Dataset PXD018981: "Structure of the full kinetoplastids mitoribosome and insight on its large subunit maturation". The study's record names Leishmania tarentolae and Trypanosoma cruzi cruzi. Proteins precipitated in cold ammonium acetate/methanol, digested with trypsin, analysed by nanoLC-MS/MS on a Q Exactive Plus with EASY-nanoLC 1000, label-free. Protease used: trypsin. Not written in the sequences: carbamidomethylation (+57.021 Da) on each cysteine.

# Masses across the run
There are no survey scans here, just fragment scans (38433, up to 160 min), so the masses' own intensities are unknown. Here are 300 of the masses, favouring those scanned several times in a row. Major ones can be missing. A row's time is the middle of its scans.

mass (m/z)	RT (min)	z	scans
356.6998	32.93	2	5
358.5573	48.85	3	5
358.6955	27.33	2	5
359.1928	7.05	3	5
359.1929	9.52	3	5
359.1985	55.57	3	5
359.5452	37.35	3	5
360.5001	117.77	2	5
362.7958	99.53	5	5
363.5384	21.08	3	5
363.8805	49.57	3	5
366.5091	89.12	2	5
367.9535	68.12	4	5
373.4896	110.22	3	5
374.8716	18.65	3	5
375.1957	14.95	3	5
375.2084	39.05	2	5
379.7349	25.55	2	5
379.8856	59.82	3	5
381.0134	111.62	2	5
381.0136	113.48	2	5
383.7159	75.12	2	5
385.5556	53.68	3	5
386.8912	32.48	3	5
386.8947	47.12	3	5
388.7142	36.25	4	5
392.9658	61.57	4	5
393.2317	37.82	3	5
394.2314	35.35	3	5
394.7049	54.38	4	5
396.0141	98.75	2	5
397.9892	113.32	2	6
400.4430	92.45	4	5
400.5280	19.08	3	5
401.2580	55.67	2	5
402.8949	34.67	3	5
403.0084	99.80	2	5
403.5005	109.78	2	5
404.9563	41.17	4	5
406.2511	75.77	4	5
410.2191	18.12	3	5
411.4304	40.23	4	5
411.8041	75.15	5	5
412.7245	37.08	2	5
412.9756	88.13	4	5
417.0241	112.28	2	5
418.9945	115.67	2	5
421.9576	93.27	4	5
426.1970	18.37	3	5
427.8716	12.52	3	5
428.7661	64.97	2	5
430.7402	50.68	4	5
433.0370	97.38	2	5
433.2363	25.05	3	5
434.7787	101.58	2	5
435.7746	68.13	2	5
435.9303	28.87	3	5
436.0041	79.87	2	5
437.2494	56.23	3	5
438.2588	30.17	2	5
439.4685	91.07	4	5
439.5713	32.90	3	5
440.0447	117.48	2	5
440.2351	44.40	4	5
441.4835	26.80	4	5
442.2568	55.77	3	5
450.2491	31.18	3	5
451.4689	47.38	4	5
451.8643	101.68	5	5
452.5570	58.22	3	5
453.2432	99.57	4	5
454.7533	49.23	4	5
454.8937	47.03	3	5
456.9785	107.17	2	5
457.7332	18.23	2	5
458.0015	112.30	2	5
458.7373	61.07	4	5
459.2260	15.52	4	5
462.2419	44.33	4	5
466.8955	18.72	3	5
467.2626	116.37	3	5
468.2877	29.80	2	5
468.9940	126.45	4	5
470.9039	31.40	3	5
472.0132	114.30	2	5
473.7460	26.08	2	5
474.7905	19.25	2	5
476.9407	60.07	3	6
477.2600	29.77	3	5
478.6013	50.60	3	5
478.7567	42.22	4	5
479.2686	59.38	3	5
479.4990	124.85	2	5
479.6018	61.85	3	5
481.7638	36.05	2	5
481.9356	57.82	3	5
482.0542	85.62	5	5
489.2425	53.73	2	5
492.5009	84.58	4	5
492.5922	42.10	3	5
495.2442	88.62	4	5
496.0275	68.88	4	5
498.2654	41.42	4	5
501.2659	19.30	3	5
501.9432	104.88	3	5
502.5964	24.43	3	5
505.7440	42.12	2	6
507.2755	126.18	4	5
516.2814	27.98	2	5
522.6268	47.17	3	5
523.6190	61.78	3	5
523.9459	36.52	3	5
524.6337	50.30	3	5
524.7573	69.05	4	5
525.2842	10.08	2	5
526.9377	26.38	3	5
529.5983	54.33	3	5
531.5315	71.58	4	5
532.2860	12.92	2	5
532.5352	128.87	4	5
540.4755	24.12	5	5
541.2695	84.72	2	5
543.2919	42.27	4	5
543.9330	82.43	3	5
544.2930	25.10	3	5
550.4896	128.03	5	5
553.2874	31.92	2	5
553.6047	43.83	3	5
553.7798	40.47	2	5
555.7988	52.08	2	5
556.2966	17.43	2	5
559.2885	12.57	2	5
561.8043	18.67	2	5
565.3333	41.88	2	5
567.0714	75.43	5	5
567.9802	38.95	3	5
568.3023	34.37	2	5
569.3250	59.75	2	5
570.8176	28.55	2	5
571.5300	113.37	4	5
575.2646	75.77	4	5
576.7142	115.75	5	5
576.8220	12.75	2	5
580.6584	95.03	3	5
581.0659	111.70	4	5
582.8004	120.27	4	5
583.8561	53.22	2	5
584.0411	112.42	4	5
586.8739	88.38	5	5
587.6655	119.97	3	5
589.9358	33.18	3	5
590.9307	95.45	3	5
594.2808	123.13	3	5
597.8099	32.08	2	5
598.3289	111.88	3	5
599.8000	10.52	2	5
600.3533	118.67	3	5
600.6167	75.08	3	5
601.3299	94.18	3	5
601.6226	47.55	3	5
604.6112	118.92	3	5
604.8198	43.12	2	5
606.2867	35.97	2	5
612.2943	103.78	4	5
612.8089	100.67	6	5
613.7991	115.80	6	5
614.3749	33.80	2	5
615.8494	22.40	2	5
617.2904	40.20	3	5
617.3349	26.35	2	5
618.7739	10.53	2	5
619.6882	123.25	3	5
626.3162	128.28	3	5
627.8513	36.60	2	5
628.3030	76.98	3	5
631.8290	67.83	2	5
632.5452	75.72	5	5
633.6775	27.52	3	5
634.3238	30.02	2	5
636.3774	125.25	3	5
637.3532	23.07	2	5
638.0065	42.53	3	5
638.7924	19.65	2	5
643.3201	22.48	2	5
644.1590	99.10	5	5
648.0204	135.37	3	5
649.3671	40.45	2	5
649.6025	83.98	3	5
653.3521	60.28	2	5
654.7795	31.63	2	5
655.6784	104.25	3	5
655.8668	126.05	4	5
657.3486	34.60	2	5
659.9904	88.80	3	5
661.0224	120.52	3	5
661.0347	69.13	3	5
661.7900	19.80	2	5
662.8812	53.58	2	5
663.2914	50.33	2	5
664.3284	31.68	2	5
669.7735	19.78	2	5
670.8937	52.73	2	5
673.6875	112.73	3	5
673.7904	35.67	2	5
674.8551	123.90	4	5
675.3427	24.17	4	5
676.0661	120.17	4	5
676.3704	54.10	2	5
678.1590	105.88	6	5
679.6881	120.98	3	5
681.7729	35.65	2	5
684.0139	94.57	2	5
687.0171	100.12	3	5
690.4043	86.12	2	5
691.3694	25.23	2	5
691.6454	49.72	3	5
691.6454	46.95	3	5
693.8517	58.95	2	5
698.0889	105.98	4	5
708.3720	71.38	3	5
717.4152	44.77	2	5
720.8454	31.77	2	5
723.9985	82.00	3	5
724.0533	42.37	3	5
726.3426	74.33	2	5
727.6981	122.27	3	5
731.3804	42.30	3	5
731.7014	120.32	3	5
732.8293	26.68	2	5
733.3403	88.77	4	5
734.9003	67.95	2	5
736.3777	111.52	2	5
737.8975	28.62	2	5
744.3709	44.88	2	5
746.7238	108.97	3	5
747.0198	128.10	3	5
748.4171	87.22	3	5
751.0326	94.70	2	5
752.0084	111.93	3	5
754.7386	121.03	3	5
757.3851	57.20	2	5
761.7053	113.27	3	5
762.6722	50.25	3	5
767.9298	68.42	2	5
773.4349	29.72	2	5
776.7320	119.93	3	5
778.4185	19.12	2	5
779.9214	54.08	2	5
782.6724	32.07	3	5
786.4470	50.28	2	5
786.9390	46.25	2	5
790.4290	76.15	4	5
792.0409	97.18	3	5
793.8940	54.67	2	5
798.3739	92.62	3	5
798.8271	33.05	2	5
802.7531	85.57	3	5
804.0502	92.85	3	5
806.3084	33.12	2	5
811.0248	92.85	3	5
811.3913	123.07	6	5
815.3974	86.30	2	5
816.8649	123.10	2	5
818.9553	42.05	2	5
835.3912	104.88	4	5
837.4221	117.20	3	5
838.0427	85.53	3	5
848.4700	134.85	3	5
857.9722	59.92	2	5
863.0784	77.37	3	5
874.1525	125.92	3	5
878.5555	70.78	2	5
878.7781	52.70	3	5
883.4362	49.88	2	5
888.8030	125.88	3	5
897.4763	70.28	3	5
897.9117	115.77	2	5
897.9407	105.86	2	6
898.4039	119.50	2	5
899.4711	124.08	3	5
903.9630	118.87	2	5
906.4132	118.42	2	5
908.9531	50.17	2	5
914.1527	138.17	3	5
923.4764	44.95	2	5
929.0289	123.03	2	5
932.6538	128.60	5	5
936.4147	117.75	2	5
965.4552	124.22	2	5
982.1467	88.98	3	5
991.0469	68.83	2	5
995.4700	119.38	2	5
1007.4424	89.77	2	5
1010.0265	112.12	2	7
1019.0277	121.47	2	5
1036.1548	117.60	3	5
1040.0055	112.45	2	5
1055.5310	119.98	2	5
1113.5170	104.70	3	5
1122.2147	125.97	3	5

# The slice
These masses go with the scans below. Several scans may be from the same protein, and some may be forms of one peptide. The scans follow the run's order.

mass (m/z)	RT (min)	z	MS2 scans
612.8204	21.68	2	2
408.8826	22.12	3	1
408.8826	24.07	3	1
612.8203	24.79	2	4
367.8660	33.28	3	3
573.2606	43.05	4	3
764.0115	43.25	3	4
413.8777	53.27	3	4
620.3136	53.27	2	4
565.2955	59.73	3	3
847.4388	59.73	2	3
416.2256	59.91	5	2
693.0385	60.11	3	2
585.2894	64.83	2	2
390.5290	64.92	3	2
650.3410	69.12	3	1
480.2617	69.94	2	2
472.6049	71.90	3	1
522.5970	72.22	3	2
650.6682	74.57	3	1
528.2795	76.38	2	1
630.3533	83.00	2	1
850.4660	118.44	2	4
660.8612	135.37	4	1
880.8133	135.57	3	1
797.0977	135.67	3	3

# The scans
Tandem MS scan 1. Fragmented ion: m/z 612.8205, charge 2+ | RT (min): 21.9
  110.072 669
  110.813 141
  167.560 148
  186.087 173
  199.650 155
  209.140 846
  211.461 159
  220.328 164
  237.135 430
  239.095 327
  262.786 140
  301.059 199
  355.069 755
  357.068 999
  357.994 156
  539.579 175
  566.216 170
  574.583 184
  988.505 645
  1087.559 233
Proposed peptide: HVEALRENEK
Probability: 60%
Source protein: Uncharacterized protein (ECC02_004773, A0A7J6Y819, Trypanosoma cruzi), if the peptide is right
Identified fragments:
209.140  a2
110.072  Imm-H
988.505  y8
237.135  b2
1087.559  y9

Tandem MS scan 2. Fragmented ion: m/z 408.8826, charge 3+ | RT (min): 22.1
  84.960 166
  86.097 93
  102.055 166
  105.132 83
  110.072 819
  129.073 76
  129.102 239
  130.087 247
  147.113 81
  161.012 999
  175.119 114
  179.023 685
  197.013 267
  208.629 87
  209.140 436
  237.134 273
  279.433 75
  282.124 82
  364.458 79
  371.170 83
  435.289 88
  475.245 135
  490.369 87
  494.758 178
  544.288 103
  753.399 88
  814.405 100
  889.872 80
Proposed peptide: HVEALRENEK
Probability: 90%
Source protein: Uncharacterized protein (ECC02_004773, A0A7J6Y819, Trypanosoma cruzi)
Identified fragments:
110.072  Imm-H
209.140  a2
237.134  b2
130.087  y1-NH3
129.102  y1-H2O
494.758  y8²⁺
102.055  Imm-E
475.245  b8²⁺
544.288  y9²⁺
86.097  Imm-L/I
147.113  y1

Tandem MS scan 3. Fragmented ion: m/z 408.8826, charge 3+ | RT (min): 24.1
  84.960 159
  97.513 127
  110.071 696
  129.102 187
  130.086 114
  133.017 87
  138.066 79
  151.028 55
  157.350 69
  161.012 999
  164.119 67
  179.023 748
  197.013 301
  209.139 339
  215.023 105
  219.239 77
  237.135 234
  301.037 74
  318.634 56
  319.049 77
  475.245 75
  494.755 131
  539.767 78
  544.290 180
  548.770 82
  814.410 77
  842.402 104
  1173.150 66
The same precursor as scan 2, but 2 min later. Shared peaks include that scan's b2, b8²⁺, y8²⁺ and y9²⁺.
Proposed peptide: HVEALRENEK
Probability: 90%
Source protein: Uncharacterized protein (ECC02_004773, A0A7J6Y819, Trypanosoma cruzi)
Identified fragments:
110.071  Imm-H
209.139  a2
237.135  b2
129.102  y1-H2O
544.290  y9²⁺
494.755  y8²⁺
130.086  y1-NH3
539.767  b9²⁺
475.245  b8²⁺

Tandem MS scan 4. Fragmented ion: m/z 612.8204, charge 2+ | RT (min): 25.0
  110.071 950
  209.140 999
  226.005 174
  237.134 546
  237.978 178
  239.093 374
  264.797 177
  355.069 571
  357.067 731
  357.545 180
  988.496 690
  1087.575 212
Proposed peptide: HVEALRENEK
Probability: 60%
Source protein: Uncharacterized protein (ECC02_004773, A0A7J6Y819, Trypanosoma cruzi), if the peptide is right
Identified fragments:
209.140  a2
110.071  Imm-H
988.496  y8
237.134  b2
1087.575  y9

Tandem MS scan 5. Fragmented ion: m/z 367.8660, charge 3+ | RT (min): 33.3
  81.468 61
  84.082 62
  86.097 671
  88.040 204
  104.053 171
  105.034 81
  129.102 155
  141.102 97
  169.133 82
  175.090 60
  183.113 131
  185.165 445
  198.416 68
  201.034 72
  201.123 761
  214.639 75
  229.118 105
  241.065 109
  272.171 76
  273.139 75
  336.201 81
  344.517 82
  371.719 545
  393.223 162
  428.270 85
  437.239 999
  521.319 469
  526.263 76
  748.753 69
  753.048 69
Proposed peptide: DLMAKDRPR
Probability: 99%
Source protein: Uncharacterized protein (ECC02_004773, A0A7J6Y819, Trypanosoma cruzi)
Identified fragments:
437.239  y7²⁺
201.123  a2
86.097  Imm-L/I
371.719  y6²⁺
88.040  a1
104.053  Imm-M
229.118  b2
428.270  y3
336.201  y5²⁺
272.171  y2
214.639  y3²⁺
84.082  Imm-K-NH3

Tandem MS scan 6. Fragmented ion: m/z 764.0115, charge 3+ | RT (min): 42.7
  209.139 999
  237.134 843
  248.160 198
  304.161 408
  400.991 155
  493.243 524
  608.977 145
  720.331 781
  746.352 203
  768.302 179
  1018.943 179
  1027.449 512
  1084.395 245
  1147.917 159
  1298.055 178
Proposed peptide: HVEALRENEKSNDCDMNTK
Probability: 90%
Source protein: Uncharacterized protein (ECC02_004773, A0A7J6Y819, Trypanosoma cruzi)
Identified fragments:
209.139  a2
237.134  b2
493.243  y4
1027.449  y17²⁺
1084.395  y9
248.160  y2
768.302  y6
1018.943  y17-NH3²⁺

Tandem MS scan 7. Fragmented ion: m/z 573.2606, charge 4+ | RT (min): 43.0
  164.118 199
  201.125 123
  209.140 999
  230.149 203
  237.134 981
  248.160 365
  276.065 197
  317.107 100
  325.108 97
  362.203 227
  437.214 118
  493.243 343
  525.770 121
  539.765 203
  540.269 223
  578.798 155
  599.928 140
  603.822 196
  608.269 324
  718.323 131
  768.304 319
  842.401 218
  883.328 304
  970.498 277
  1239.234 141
Same neutral mass as scan 6, in a different charge state and at about the same time. The peaks in common include scan 6's b2, y2, y4 and y6.
Proposed peptide: HVEALRENEKSNDCDMNTK
Probability: 99%
Source protein: Uncharacterized protein (ECC02_004773, A0A7J6Y819, Trypanosoma cruzi)
Identified fragments:
209.140  a2
237.134  b2
248.160  y2
493.243  y4
608.269  y5
768.304  y6
883.328  y7
362.203  y3
540.269  b9²⁺ isotope
230.149  y2-H2O
539.765  b9²⁺
276.065  int. DC
599.928  b15³⁺
718.323  y18³⁺
437.214  b4
317.107  int. SND

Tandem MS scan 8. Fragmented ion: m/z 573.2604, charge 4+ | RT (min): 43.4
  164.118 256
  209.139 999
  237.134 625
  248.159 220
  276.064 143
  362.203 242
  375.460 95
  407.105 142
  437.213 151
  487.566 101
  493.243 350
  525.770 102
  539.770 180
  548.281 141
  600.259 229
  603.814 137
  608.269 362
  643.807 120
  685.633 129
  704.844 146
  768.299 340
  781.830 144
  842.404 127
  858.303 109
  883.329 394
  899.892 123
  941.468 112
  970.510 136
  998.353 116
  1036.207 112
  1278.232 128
Same neutral mass as scan 6, at another charge. Shared peaks include scan 6's b2, y2, y4 and y6.
Proposed peptide: HVEALRENEKSNDCDMNTK
Probability: 99%
Source protein: Uncharacterized protein (ECC02_004773, A0A7J6Y819, Trypanosoma cruzi)
Identified fragments:
209.139  a2
237.134  b2
883.329  y7
608.269  y5
493.243  y4
768.299  y6
362.203  y3
248.159  y2
539.770  b9²⁺
437.213  b4
276.064  int. DC
407.105  int. CDM
603.814  b10²⁺

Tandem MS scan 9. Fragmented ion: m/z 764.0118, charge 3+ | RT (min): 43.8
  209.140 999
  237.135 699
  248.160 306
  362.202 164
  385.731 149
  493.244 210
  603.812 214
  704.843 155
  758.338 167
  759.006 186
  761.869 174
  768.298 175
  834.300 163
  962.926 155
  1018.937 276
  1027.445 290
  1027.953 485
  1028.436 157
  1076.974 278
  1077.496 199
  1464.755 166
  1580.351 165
Same neutral mass as scan 7, at another charge. Recurring here: that scan's b2, y2, y3, y4 and y6.
Proposed peptide: HVEALRENEKSNDCDMNTK
Probability: 90%
Source protein: Uncharacterized protein (ECC02_004773, A0A7J6Y819, Trypanosoma cruzi)
Identified fragments:
209.140  a2
237.135  b2
1027.953  y17²⁺ isotope
248.160  y2
1027.445  y17²⁺
1076.974  y18²⁺
1018.937  y17-NH3²⁺
603.812  b10²⁺
493.244  y4
768.298  y6
761.869  b13²⁺
758.338  precursor-NH3³⁺
362.202  y3
962.926  y16²⁺

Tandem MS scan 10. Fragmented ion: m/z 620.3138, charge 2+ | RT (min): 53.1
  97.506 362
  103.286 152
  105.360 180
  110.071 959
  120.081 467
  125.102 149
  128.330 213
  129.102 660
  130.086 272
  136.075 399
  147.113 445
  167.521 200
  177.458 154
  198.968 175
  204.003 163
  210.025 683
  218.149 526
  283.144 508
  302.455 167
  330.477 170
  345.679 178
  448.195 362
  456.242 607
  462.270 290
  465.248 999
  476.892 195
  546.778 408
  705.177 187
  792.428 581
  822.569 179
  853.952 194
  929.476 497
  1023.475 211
Proposed peptide: FYHSKDLMAK
Probability: 99%
Source protein: Uncharacterized protein (ECC02_004773, A0A7J6Y819, Trypanosoma cruzi)
Identified fragments:
465.248  y8²⁺
110.071  Imm-H
129.102  y1-H2O
456.242  y8-H2O²⁺
792.428  y7
218.149  y2
283.144  a2
929.476  y8
120.081  Imm-F
147.113  y1
546.778  y9²⁺
136.075  Imm-Y
448.195  b3
462.270  y4
130.086  y1-NH3

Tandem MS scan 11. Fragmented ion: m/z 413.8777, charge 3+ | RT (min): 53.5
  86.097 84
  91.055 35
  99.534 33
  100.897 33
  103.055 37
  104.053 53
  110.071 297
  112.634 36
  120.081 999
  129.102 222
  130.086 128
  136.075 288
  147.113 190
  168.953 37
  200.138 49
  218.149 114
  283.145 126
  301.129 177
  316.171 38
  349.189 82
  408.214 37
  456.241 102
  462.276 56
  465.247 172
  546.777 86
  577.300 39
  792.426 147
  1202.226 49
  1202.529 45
Same neutral mass as scan 10, in a different charge state and at about the same time. The peaks in common include that scan's y1, y2, y4, y7, y8²⁺ and y9²⁺.
Proposed peptide: FYHSKDLMAK
Probability: 99%
Source protein: Uncharacterized protein (ECC02_004773, A0A7J6Y819, Trypanosoma cruzi)
Identified fragments:
120.081  Imm-F
110.071  Imm-H
136.075  Imm-Y
129.102  y1-H2O
147.113  y1
301.129  int. YH
465.247  y8²⁺
792.426  y7
130.086  y1-NH3
283.145  a2
218.149  y2
456.241  y8-H2O²⁺
546.777  y9²⁺
86.097  Imm-L/I
349.189  y3
462.276  y4
104.053  Imm-M
200.138  y2-H2O
577.300  y5
316.171  int. LMA

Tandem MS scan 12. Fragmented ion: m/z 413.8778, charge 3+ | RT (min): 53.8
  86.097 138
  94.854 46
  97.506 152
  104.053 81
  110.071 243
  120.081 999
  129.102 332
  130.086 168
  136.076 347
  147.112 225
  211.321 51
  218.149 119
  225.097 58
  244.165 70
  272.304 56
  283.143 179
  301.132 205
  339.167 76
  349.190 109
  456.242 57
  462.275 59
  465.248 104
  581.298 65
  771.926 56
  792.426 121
The same precursor as scan 11 and at about the same time. Shared peaks include that scan's y1, y2, y3, y4, y7 and y8²⁺.
Proposed peptide: FYHSKDLMAK
Probability: 99%
Source protein: Uncharacterized protein (ECC02_004773, A0A7J6Y819, Trypanosoma cruzi)
Identified fragments:
120.081  Imm-F
136.076  Imm-Y
129.102  y1-H2O
110.071  Imm-H
147.112  y1
283.143  a2
130.086  y1-NH3
86.097  Imm-L/I
792.426  y7
218.149  y2
349.190  y3
465.248  y8²⁺
104.053  Imm-M
462.275  y4
225.097  int. HS
456.242  y8-H2O²⁺

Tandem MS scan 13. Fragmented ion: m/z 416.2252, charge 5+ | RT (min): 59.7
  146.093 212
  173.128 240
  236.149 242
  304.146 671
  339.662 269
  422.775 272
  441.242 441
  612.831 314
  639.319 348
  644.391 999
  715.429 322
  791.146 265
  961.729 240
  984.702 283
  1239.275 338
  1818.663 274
Proposed peptide: LNRDGTVPTAAHEAPLMRK
Probability: 60%
Source protein: Uncharacterized protein (ECC02_004773, A0A7J6Y819, Trypanosoma cruzi), if the peptide is right
Identified fragments:
644.391  y5
441.242  y12³⁺
639.319  b6-H2O
715.429  y6
612.831  y11²⁺

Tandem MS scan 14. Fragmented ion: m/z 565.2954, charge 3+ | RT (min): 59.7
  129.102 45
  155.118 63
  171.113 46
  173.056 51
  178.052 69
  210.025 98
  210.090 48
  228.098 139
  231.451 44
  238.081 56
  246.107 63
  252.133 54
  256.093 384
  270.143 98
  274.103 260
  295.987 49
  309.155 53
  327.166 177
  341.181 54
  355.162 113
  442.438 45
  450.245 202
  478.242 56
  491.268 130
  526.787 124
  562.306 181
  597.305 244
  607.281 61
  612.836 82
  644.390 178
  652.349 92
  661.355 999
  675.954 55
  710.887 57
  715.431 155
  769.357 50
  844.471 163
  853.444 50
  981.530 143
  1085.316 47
Proposed peptide: DGTVPTAAHEAPLMRK
Probability: 99%
Source protein: Uncharacterized protein (ECC02_004773, A0A7J6Y819, Trypanosoma cruzi)
Identified fragments:
661.355  y12²⁺
256.093  b3-H2O
274.103  b3
562.306  y10²⁺
644.390  y5
844.471  y7
715.431  y6
981.530  y8
491.268  y8²⁺
526.787  y9²⁺
355.162  b4-H2O
270.143  int. PTA
652.349  y12-H2O²⁺
612.836  y11²⁺
246.107  a3
607.281  int. PTAAHE
710.887  y13²⁺
478.242  int. PTAAH
252.133  int. PTA-H2O
341.181  int. PTAA
173.056  b2
129.102  y1-H2O

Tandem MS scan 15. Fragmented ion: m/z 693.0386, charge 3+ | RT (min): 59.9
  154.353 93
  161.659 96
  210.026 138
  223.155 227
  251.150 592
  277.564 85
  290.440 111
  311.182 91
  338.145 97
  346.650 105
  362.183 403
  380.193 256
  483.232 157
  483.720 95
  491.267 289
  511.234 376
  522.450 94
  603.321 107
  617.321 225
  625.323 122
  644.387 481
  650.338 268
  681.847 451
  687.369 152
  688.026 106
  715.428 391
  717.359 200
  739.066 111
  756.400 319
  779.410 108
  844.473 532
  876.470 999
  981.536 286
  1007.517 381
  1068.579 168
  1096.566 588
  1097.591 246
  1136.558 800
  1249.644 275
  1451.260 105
Compared with scan 14, this peptide measures about 383.23 Da heavier. The peaks in common include that scan's y5, y6, y7, y8 and y8²⁺.
Proposed peptide: LNRDGTVPTAAHEAPLMRK
Probability: 90%
Source protein: Uncharacterized protein (ECC02_004773, A0A7J6Y819, Trypanosoma cruzi)
Identified fragments:
1096.566  b11
844.473  y7
644.387  y5
681.847  b13²⁺
715.428  y6
1007.517  b10-H2O
756.400  b7
491.267  y8²⁺
981.536  y8
617.321  b12²⁺
717.359  b14²⁺
1068.579  a11
687.369  precursor-NH3³⁺
338.145  int. AHE
Further peaks fit a co-eluting peptide: HLEMPPEHQLR (2+, m/z 693.85): b2 251.150, b3 380.193, b4 511.234, y7 876.470, y9 1136.558, y10 1249.644

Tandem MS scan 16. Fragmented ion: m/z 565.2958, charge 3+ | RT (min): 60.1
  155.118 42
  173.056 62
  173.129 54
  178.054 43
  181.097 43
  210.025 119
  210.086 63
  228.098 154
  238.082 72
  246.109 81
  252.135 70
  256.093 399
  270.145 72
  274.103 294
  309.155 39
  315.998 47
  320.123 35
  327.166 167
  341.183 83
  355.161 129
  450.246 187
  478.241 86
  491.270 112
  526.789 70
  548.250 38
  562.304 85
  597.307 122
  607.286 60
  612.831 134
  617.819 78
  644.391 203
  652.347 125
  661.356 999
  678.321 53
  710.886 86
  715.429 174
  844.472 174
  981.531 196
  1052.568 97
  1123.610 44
Same precursor as scan 14 and at about the same time. The peaks in common include that scan's y7, y8, y8²⁺, y9²⁺, y10²⁺, y11²⁺, y12²⁺ and y13²⁺.
Proposed peptide: DGTVPTAAHEAPLMRK
Probability: 99%
Source protein: Uncharacterized protein (ECC02_004773, A0A7J6Y819, Trypanosoma cruzi)
Identified fragments:
661.356  y12²⁺
256.093  b3-H2O
274.103  b3
644.391  y5
981.531  y8
715.429  y6
844.472  y7
612.831  y11²⁺
355.161  b4-H2O
652.347  y12-H2O²⁺
491.270  y8²⁺
1052.568  y9
710.886  y13²⁺
478.241  int. PTAAH
562.304  y10²⁺
341.183  int. PTAA
246.109  a3
270.145  int. PTA
526.789  y9²⁺
252.135  int. PTA-H2O
173.056  b2
607.286  int. PTAAHE
1123.610  y10

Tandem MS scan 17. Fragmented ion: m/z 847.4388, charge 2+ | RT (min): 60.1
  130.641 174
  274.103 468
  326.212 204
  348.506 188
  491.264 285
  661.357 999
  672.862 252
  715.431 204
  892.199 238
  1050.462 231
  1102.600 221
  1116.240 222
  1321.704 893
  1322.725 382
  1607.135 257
Same neutral mass as scan 14, at another charge and at about the same time. Shared peaks include that scan's b3, y6, y8²⁺ and y12²⁺.
Proposed peptide: DGTVPTAAHEAPLMRK
Probability: 90%
Source protein: Uncharacterized protein (ECC02_004773, A0A7J6Y819, Trypanosoma cruzi)
Identified fragments:
661.357  y12²⁺
1321.704  y12
274.103  b3
491.264  y8²⁺
715.431  y6

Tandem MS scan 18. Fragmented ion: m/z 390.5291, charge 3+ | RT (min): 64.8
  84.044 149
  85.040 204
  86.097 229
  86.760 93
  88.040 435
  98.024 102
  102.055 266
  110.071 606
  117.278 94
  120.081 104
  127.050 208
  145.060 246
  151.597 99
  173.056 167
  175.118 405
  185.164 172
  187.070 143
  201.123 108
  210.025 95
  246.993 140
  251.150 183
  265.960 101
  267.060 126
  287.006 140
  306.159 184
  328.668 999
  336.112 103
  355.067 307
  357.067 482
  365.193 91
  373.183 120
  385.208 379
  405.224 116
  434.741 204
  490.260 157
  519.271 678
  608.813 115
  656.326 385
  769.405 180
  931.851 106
Proposed peptide: DGEVLHNVMR
Probability: 99%
Source protein: Uncharacterized protein (ECC02_004773, A0A7J6Y819, Trypanosoma cruzi)
Identified fragments:
328.668  y5²⁺
519.271  y4
110.071  Imm-H
88.040  a1
175.118  y1
656.326  y5
385.208  y6²⁺
102.055  Imm-E
145.060  a2
86.097  Imm-L/I
434.741  y7²⁺
306.159  y2
251.150  int. LH
769.405  y6
173.056  b2
490.260  y8-H2O²⁺
84.044  Imm-E-H2O
187.070  int. GE
405.224  y3
365.193  int. LHN

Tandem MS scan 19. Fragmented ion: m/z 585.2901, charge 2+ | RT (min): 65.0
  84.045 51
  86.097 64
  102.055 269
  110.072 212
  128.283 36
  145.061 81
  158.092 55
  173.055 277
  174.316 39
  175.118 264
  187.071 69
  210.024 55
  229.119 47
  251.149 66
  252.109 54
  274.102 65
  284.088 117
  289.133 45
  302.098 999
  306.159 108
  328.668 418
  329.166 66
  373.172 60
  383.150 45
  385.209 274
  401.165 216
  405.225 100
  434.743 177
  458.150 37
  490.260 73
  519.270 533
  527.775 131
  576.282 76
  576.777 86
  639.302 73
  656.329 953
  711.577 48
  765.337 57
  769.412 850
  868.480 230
The same neutral mass as scan 18, in a different charge state and at about the same time. Shared peaks include scan 18's y2, y3, y4, y5, y5²⁺, y6, y6²⁺ and y7²⁺.
Proposed peptide: DGEVLHNVMR
Probability: 99%
Source protein: Uncharacterized protein (ECC02_004773, A0A7J6Y819, Trypanosoma cruzi)
Identified fragments:
302.098  b3
656.329  y5
769.412  y6
519.270  y4
328.668  y5²⁺
173.055  b2
385.209  y6²⁺
102.055  Imm-E
175.118  y1
868.480  y7
401.165  b4
110.072  Imm-H
434.743  y7²⁺
527.775  y9²⁺
284.088  b3-H2O
306.159  y2
405.225  y3
576.777  precursor-NH3²⁺
145.061  a2
576.282  precursor-H2O²⁺
639.302  y5-NH3
490.260  y8-H2O²⁺
187.071  int. GE
251.149  int. LH
274.102  a3
86.097  Imm-L/I
373.172  a4
158.092  y1-NH3
252.109  int. HN
84.045  Imm-E-H2O
229.119  int. EV
289.133  y2-NH3

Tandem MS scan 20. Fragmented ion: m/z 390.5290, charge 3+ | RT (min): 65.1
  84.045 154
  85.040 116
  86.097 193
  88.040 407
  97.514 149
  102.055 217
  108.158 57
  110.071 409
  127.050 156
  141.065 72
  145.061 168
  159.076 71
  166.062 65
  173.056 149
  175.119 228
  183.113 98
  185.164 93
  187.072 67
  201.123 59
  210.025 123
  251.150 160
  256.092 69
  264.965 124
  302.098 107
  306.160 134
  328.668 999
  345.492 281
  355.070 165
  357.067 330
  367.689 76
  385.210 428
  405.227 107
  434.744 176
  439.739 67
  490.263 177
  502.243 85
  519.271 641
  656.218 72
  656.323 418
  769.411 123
Same precursor as scan 18 and at about the same time. Recurring here: scan 18's y2, y3, y4, y5, y5²⁺, y6, y6²⁺ and y7²⁺.
Proposed peptide: DGEVLHNVMR
Probability: 99%
Source protein: Uncharacterized protein (ECC02_004773, A0A7J6Y819, Trypanosoma cruzi)
Identified fragments:
328.668  y5²⁺
519.271  y4
385.210  y6²⁺
656.323  y5
110.071  Imm-H
88.040  a1
175.119  y1
102.055  Imm-E
86.097  Imm-L/I
490.263  y8-H2O²⁺
434.744  y7²⁺
145.061  a2
251.150  int. LH
84.045  Imm-E-H2O
173.056  b2
306.160  y2
769.411  y6
302.098  b3
405.227  y3
502.243  y4-NH3
159.076  int. GE-CO
187.072  int. GE

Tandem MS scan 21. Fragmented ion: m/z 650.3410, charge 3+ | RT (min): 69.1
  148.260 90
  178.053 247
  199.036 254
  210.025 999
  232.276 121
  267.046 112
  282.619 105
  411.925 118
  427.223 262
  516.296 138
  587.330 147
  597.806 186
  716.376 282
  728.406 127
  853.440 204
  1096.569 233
Relative to scan 15, this peptide measures about 128.09 Da lighter. The peaks in common include scan 15's b11. Shifted by that mass: scan 15's y5 to 516.296 (y4 here), y6 to 587.330 (y5 here), y7 to 716.376 (y6 here).
Proposed peptide: LNRDGTVPTAAHEAPLMR
Probability: 90%
Source protein: Uncharacterized protein (ECC02_004773, A0A7J6Y819, Trypanosoma cruzi)
Identified fragments:
716.376  y6
427.223  b8²⁺
1096.569  b11
853.440  b8
587.330  y5
516.296  y4

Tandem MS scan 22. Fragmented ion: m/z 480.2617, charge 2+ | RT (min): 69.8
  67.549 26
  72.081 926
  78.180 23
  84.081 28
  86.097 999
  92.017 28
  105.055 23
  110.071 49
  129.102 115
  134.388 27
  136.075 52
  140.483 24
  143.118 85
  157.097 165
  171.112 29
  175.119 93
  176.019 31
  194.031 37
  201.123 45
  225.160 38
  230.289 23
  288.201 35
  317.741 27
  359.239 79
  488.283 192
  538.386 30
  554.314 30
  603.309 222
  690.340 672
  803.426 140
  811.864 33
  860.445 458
Proposed peptide: VGLSDEALR
Probability: 99%
Source protein: Uncharacterized protein (ECC02_004773, A0A7J6Y819, Trypanosoma cruzi)
Identified fragments:
86.097  Imm-L/I
72.081  Imm-V
690.340  y6
860.445  y8
603.309  y5
488.283  y4
157.097  b2
803.426  y7
129.102  a2
175.119  y1
143.118  int. GL-CO
359.239  y3
201.123  int. LS
288.201  y2
171.112  int. GL

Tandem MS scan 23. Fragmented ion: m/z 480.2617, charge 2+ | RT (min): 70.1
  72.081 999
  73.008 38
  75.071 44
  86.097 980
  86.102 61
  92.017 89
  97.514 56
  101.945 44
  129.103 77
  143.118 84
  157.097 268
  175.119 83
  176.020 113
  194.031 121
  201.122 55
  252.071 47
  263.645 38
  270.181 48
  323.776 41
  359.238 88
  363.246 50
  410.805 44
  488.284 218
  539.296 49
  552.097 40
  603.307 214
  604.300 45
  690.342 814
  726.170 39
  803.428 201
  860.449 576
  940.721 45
Same precursor as scan 22 and at about the same time. The peaks in common include scan 22's b2, y1, y3, y4, y5, y6, y7 and y8.
Proposed peptide: VGLSDEALR
Probability: 99%
Source protein: Uncharacterized protein (ECC02_004773, A0A7J6Y819, Trypanosoma cruzi)
Identified fragments:
72.081  Imm-V
86.097  Imm-L/I
690.342  y6
860.449  y8
157.097  b2
488.284  y4
603.307  y5
803.428  y7
359.238  y3
175.119  y1
129.103  a2
201.122  int. LS
270.181  b3

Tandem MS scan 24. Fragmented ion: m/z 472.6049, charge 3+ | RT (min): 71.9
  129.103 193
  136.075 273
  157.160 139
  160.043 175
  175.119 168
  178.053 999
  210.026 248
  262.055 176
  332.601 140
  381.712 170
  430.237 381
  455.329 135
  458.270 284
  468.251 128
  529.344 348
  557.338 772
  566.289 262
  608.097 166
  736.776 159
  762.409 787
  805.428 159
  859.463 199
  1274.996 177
Proposed peptide: RVTTVPPVEVYR
Probability: 90%
Source protein: Uncharacterized protein (ECC02_004773, A0A7J6Y819, Trypanosoma cruzi)
Identified fragments:
762.409  y6
557.338  b5
430.237  y7²⁺
529.344  a5
458.270  b4
136.075  Imm-Y
566.289  y4
859.463  y7
381.712  y6²⁺
175.119  y1

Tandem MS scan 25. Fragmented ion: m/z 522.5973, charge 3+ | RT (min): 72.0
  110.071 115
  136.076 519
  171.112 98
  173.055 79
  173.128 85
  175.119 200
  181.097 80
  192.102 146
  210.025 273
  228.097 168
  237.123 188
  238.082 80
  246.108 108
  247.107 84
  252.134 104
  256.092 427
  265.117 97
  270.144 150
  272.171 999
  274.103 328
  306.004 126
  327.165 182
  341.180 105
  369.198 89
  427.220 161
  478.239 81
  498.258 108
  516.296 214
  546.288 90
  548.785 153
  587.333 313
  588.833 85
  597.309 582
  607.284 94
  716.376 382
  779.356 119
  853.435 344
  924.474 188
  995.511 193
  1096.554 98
Against scan 17, the neutral mass is about 128.09 Da lighter. Recurring here: that scan's b3. Moved by the same mass, divided by the ion's charge: that scan's y6 to 587.333 (y5 here), y8²⁺ to 427.220 (y7²⁺ here), y12²⁺ to 597.309 (y11²⁺ here).
Proposed peptide: DGTVPTAAHEAPLMR
Probability: 99%
Source protein: Uncharacterized protein (ECC02_004773, A0A7J6Y819, Trypanosoma cruzi)
Identified fragments:
597.309  y11²⁺
256.092  b3-H2O
716.376  y6
853.435  y7
274.103  b3
587.333  y5
516.296  y4
175.119  y1
995.511  y9
924.474  y8
427.220  y7²⁺
548.785  y10²⁺
270.144  int. PTA
110.071  Imm-H
246.108  a3
498.258  y9²⁺
341.180  int. PTAA
252.134  int. PTA-H2O
1096.554  y10
607.284  int. PTAAHE
478.239  int. PTAAH
173.055  b2

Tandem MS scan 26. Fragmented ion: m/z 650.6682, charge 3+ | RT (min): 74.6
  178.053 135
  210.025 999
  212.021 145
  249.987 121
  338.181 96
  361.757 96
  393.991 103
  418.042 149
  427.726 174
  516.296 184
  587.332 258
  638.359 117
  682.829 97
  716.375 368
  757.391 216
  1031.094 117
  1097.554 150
Against scan 21, this peptide measures about 0.98 Da heavier. The peaks in common include that scan's y4, y5 and y6. Shifted by that mass: that scan's b11 to 1097.554.
Proposed peptide: LN(deam)RDGTVPTAAHEAPLMR
Probability: 80%
Source protein: Uncharacterized protein (ECC02_004773, A0A7J6Y819, Trypanosoma cruzi), if the peptide is right
Identified fragments:
716.375  y6
587.332  y5
757.391  b7
516.296  y4
427.726  b8²⁺
1097.554  b11

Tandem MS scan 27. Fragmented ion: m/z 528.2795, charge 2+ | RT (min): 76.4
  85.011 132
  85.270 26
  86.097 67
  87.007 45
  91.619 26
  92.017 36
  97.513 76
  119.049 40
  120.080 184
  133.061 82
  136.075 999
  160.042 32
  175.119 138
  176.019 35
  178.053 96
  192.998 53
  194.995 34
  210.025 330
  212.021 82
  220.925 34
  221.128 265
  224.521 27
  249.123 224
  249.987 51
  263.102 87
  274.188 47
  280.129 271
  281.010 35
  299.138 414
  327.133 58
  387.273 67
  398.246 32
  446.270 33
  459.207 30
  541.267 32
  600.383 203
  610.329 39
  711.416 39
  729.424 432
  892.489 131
Proposed peptide: YYENVIVR
Probability: 99%
Source protein: Uncharacterized protein (ECC02_004773, A0A7J6Y819, Trypanosoma cruzi)
Identified fragments:
136.075  Imm-Y
729.424  y6
299.138  a2
600.383  y5
175.119  y1
892.489  y7
387.273  y3
86.097  Imm-L/I
327.133  b2
274.188  y2
711.416  y6-H2O

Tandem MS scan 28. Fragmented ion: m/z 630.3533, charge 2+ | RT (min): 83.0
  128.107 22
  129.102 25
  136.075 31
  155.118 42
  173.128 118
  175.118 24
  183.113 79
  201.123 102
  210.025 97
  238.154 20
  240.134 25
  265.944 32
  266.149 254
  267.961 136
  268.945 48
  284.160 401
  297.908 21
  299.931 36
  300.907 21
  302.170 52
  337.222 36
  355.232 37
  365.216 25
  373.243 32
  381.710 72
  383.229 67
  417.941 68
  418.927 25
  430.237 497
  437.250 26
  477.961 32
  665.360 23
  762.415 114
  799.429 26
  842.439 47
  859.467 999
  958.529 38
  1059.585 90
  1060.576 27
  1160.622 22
Compared with scan 24, this peptide measures about 156.10 Da lighter. Shared peaks include scan 24's y1, y6, y6²⁺, y7 and y7²⁺. Shifted by that mass: scan 24's b4 to 302.170 (b3 here).
Proposed peptide: VTTVPPVEVYR
Probability: 99%
Source protein: Uncharacterized protein (ECC02_004773, A0A7J6Y819, Trypanosoma cruzi)
Identified fragments:
859.467  y7
430.237  y7²⁺
284.160  b3-H2O
173.128  a2
762.415  y6
201.123  b2
1059.585  y9
183.113  b2-H2O
381.710  y6²⁺
383.229  b4-H2O
302.170  b3
842.439  y7-NH3
958.529  y8
136.075  Imm-Y
437.250  y3
175.118  y1
665.360  y5
1160.622  y10

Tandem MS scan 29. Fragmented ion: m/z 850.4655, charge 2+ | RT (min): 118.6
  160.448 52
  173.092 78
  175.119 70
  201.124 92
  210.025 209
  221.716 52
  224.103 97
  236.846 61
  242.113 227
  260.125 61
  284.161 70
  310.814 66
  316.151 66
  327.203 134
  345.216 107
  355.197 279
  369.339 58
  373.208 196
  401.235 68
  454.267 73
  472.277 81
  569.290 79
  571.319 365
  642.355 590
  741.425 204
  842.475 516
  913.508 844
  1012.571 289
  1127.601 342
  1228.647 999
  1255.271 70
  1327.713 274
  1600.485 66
Proposed peptide: ATSLVTDVATVAPEVAR
Probability: 99%
Source protein: Uncharacterized protein (ECC02_004773, A0A7J6Y819, Trypanosoma cruzi)
Identified fragments:
1228.647  y12
913.508  y9
642.355  y6
842.475  y8
571.319  y5
1127.601  y11
1012.571  y10
355.197  b4-H2O
1327.713  y13
242.113  b3-H2O
741.425  y7
373.208  b4
201.124  int. SL
472.277  b5
173.092  b2
454.267  b5-H2O
175.119  y1
316.151  int. VTD
260.125  b3

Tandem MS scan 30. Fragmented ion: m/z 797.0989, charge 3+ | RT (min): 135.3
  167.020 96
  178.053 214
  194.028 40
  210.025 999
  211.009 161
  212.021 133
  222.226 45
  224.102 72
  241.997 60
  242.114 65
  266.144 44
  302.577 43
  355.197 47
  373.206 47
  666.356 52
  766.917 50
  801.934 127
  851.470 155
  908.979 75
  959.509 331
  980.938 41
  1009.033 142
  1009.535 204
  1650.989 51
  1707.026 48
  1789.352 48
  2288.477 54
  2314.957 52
Proposed peptide: ATSLVTDVATVAPEVARELYQR
Probability: 90%
Source protein: Uncharacterized protein (ECC02_004773, A0A7J6Y819, Trypanosoma cruzi)
Identified fragments:
959.509  b10
1009.535  y18²⁺ isotope
851.470  y15²⁺
1009.033  y18²⁺
801.934  y14²⁺
908.979  y16²⁺
242.114  b3-H2O
666.356  y11²⁺
373.206  b4
355.197  b4-H2O

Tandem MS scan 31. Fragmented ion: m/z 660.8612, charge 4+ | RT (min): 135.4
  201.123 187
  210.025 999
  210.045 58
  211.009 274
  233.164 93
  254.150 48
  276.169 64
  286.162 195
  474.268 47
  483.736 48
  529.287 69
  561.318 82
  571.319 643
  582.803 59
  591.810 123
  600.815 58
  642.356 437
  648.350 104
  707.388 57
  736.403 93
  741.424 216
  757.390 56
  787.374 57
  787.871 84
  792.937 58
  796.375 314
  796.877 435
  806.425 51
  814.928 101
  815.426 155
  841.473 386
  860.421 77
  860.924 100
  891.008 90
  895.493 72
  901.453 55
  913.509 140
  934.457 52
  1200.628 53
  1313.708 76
Compared with scan 29, the neutral mass is about 940.50 Da heavier. The peaks in common include that scan's y5, y6, y7 and y9. Shifted by that mass: scan 29's b3 to 1200.628 (b12 here), b4 to 1313.708 (b13 here).
Proposed peptide: VGLSDEALRATSLVTDVATVAPEVAR
Probability: 90%
Source protein: Uncharacterized protein (ECC02_004773, A0A7J6Y819, Trypanosoma cruzi)
Identified fragments:
571.319  y5
642.356  y6
741.424  y7
286.162  y5²⁺
201.123  int. LS
815.426  b16²⁺ isotope
913.509  y9
591.810  b12-H2O²⁺
648.350  b13-H2O²⁺
814.928  b16²⁺
1313.708  b13
895.493  y9-H2O
600.815  b12²⁺
1200.628  b12
474.268  y4

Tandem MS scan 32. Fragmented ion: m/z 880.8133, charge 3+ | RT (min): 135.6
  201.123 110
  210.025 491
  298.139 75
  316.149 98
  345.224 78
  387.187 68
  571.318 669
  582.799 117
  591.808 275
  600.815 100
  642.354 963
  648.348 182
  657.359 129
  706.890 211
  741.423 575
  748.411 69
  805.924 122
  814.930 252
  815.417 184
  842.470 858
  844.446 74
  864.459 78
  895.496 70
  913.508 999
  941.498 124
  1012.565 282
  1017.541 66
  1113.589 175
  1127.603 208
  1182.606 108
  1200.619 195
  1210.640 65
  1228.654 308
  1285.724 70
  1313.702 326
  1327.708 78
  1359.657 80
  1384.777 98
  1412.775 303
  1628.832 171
The same neutral mass as scan 31, in a different charge state and at about the same time. The peaks in common include scan 31's b12, b12²⁺, b13, b16²⁺, y5, y6, y7 and y9.
Proposed peptide: VGLSDEALRATSLVTDVATVAPEVAR
Probability: 99%
Source protein: Uncharacterized protein (ECC02_004773, A0A7J6Y819, Trypanosoma cruzi)
Identified fragments:
913.508  y9
642.354  y6
842.470  y8
571.318  y5
741.423  y7
1313.702  b13
1228.654  y12
1412.775  b14
591.808  b12-H2O²⁺
814.930  b16²⁺
706.890  b14²⁺
1127.603  y11
1200.619  b12
648.348  b13-H2O²⁺
1113.589  b11
1628.832  b16
657.359  b13²⁺
941.498  b9
805.924  b16-H2O²⁺
201.123  int. LS
1182.606  b12-H2O
600.815  b12²⁺
1384.777  a14
316.149  int. LSD
1327.708  y13
345.224  y3
864.459  b17²⁺
298.139  int. APE
895.496  y9-H2O
748.411  b15-H2O²⁺
387.187  int. TDVA
1210.640  y12-H2O

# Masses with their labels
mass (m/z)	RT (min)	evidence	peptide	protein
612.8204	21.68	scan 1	HVEALRENEK (uncertain)	Uncharacterized protein (A0A7J6Y819), if the peptide is right
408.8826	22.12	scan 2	HVEALRENEK	Uncharacterized protein (A0A7J6Y819)
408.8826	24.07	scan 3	HVEALRENEK	Uncharacterized protein (A0A7J6Y819)
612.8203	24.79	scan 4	HVEALRENEK (uncertain)	Uncharacterized protein (A0A7J6Y819), if the peptide is right
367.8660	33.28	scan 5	DLMAKDRPR	Uncharacterized protein (A0A7J6Y819)
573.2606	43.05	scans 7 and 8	HVEALRENEKSNDCDMNTK	Uncharacterized protein (A0A7J6Y819)
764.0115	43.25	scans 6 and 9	HVEALRENEKSNDCDMNTK	Uncharacterized protein (A0A7J6Y819)
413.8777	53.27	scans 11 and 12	FYHSKDLMAK	Uncharacterized protein (A0A7J6Y819)
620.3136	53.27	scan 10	FYHSKDLMAK	Uncharacterized protein (A0A7J6Y819)
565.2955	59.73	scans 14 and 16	DGTVPTAAHEAPLMRK	Uncharacterized protein (A0A7J6Y819)
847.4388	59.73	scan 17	DGTVPTAAHEAPLMRK	Uncharacterized protein (A0A7J6Y819)
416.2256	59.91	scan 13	LNRDGTVPTAAHEAPLMRK (uncertain)	Uncharacterized protein (A0A7J6Y819), if the peptide is right
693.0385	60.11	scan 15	LNRDGTVPTAAHEAPLMRK	Uncharacterized protein (A0A7J6Y819)
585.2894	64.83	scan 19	DGEVLHNVMR	Uncharacterized protein (A0A7J6Y819)
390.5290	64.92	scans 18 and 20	DGEVLHNVMR	Uncharacterized protein (A0A7J6Y819)
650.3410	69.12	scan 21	LNRDGTVPTAAHEAPLMR	Uncharacterized protein (A0A7J6Y819)
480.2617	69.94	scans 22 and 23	VGLSDEALR	Uncharacterized protein (A0A7J6Y819)
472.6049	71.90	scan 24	RVTTVPPVEVYR	Uncharacterized protein (A0A7J6Y819)
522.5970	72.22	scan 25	DGTVPTAAHEAPLMR	Uncharacterized protein (A0A7J6Y819)
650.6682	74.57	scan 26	LN(deam)RDGTVPTAAHEAPLMR (uncertain)	Uncharacterized protein (A0A7J6Y819), if the peptide is right
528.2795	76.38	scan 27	YYENVIVR	Uncharacterized protein (A0A7J6Y819)
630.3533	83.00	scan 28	VTTVPPVEVYR	Uncharacterized protein (A0A7J6Y819)
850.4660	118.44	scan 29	ATSLVTDVATVAPEVAR	Uncharacterized protein (A0A7J6Y819)
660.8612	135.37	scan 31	VGLSDEALRATSLVTDVATVAPEVAR	Uncharacterized protein (A0A7J6Y819)
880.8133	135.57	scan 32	VGLSDEALRATSLVTDVATVAPEVAR	Uncharacterized protein (A0A7J6Y819)
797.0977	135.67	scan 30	ATSLVTDVATVAPEVARELYQR	Uncharacterized protein (A0A7J6Y819)

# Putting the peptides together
- Scans 2, 3, 5, 6, 7, 8, 9, 10, 11, 12, 14, 15, 16, 17, 18, 19, 20, 21, 22, 23, 24, 25, 27, 28, 29, 30, 31 and 32: 16 peptides of Uncharacterized protein (ECC02_004773, A0A7J6Y819, Trypanosoma cruzi). These scans cover residues 186-204, 223-234, 266-275, 297-304, 367-416 and 464-477 of its 678 residues. Scans 1, 4, 13 and 26 may belong here too.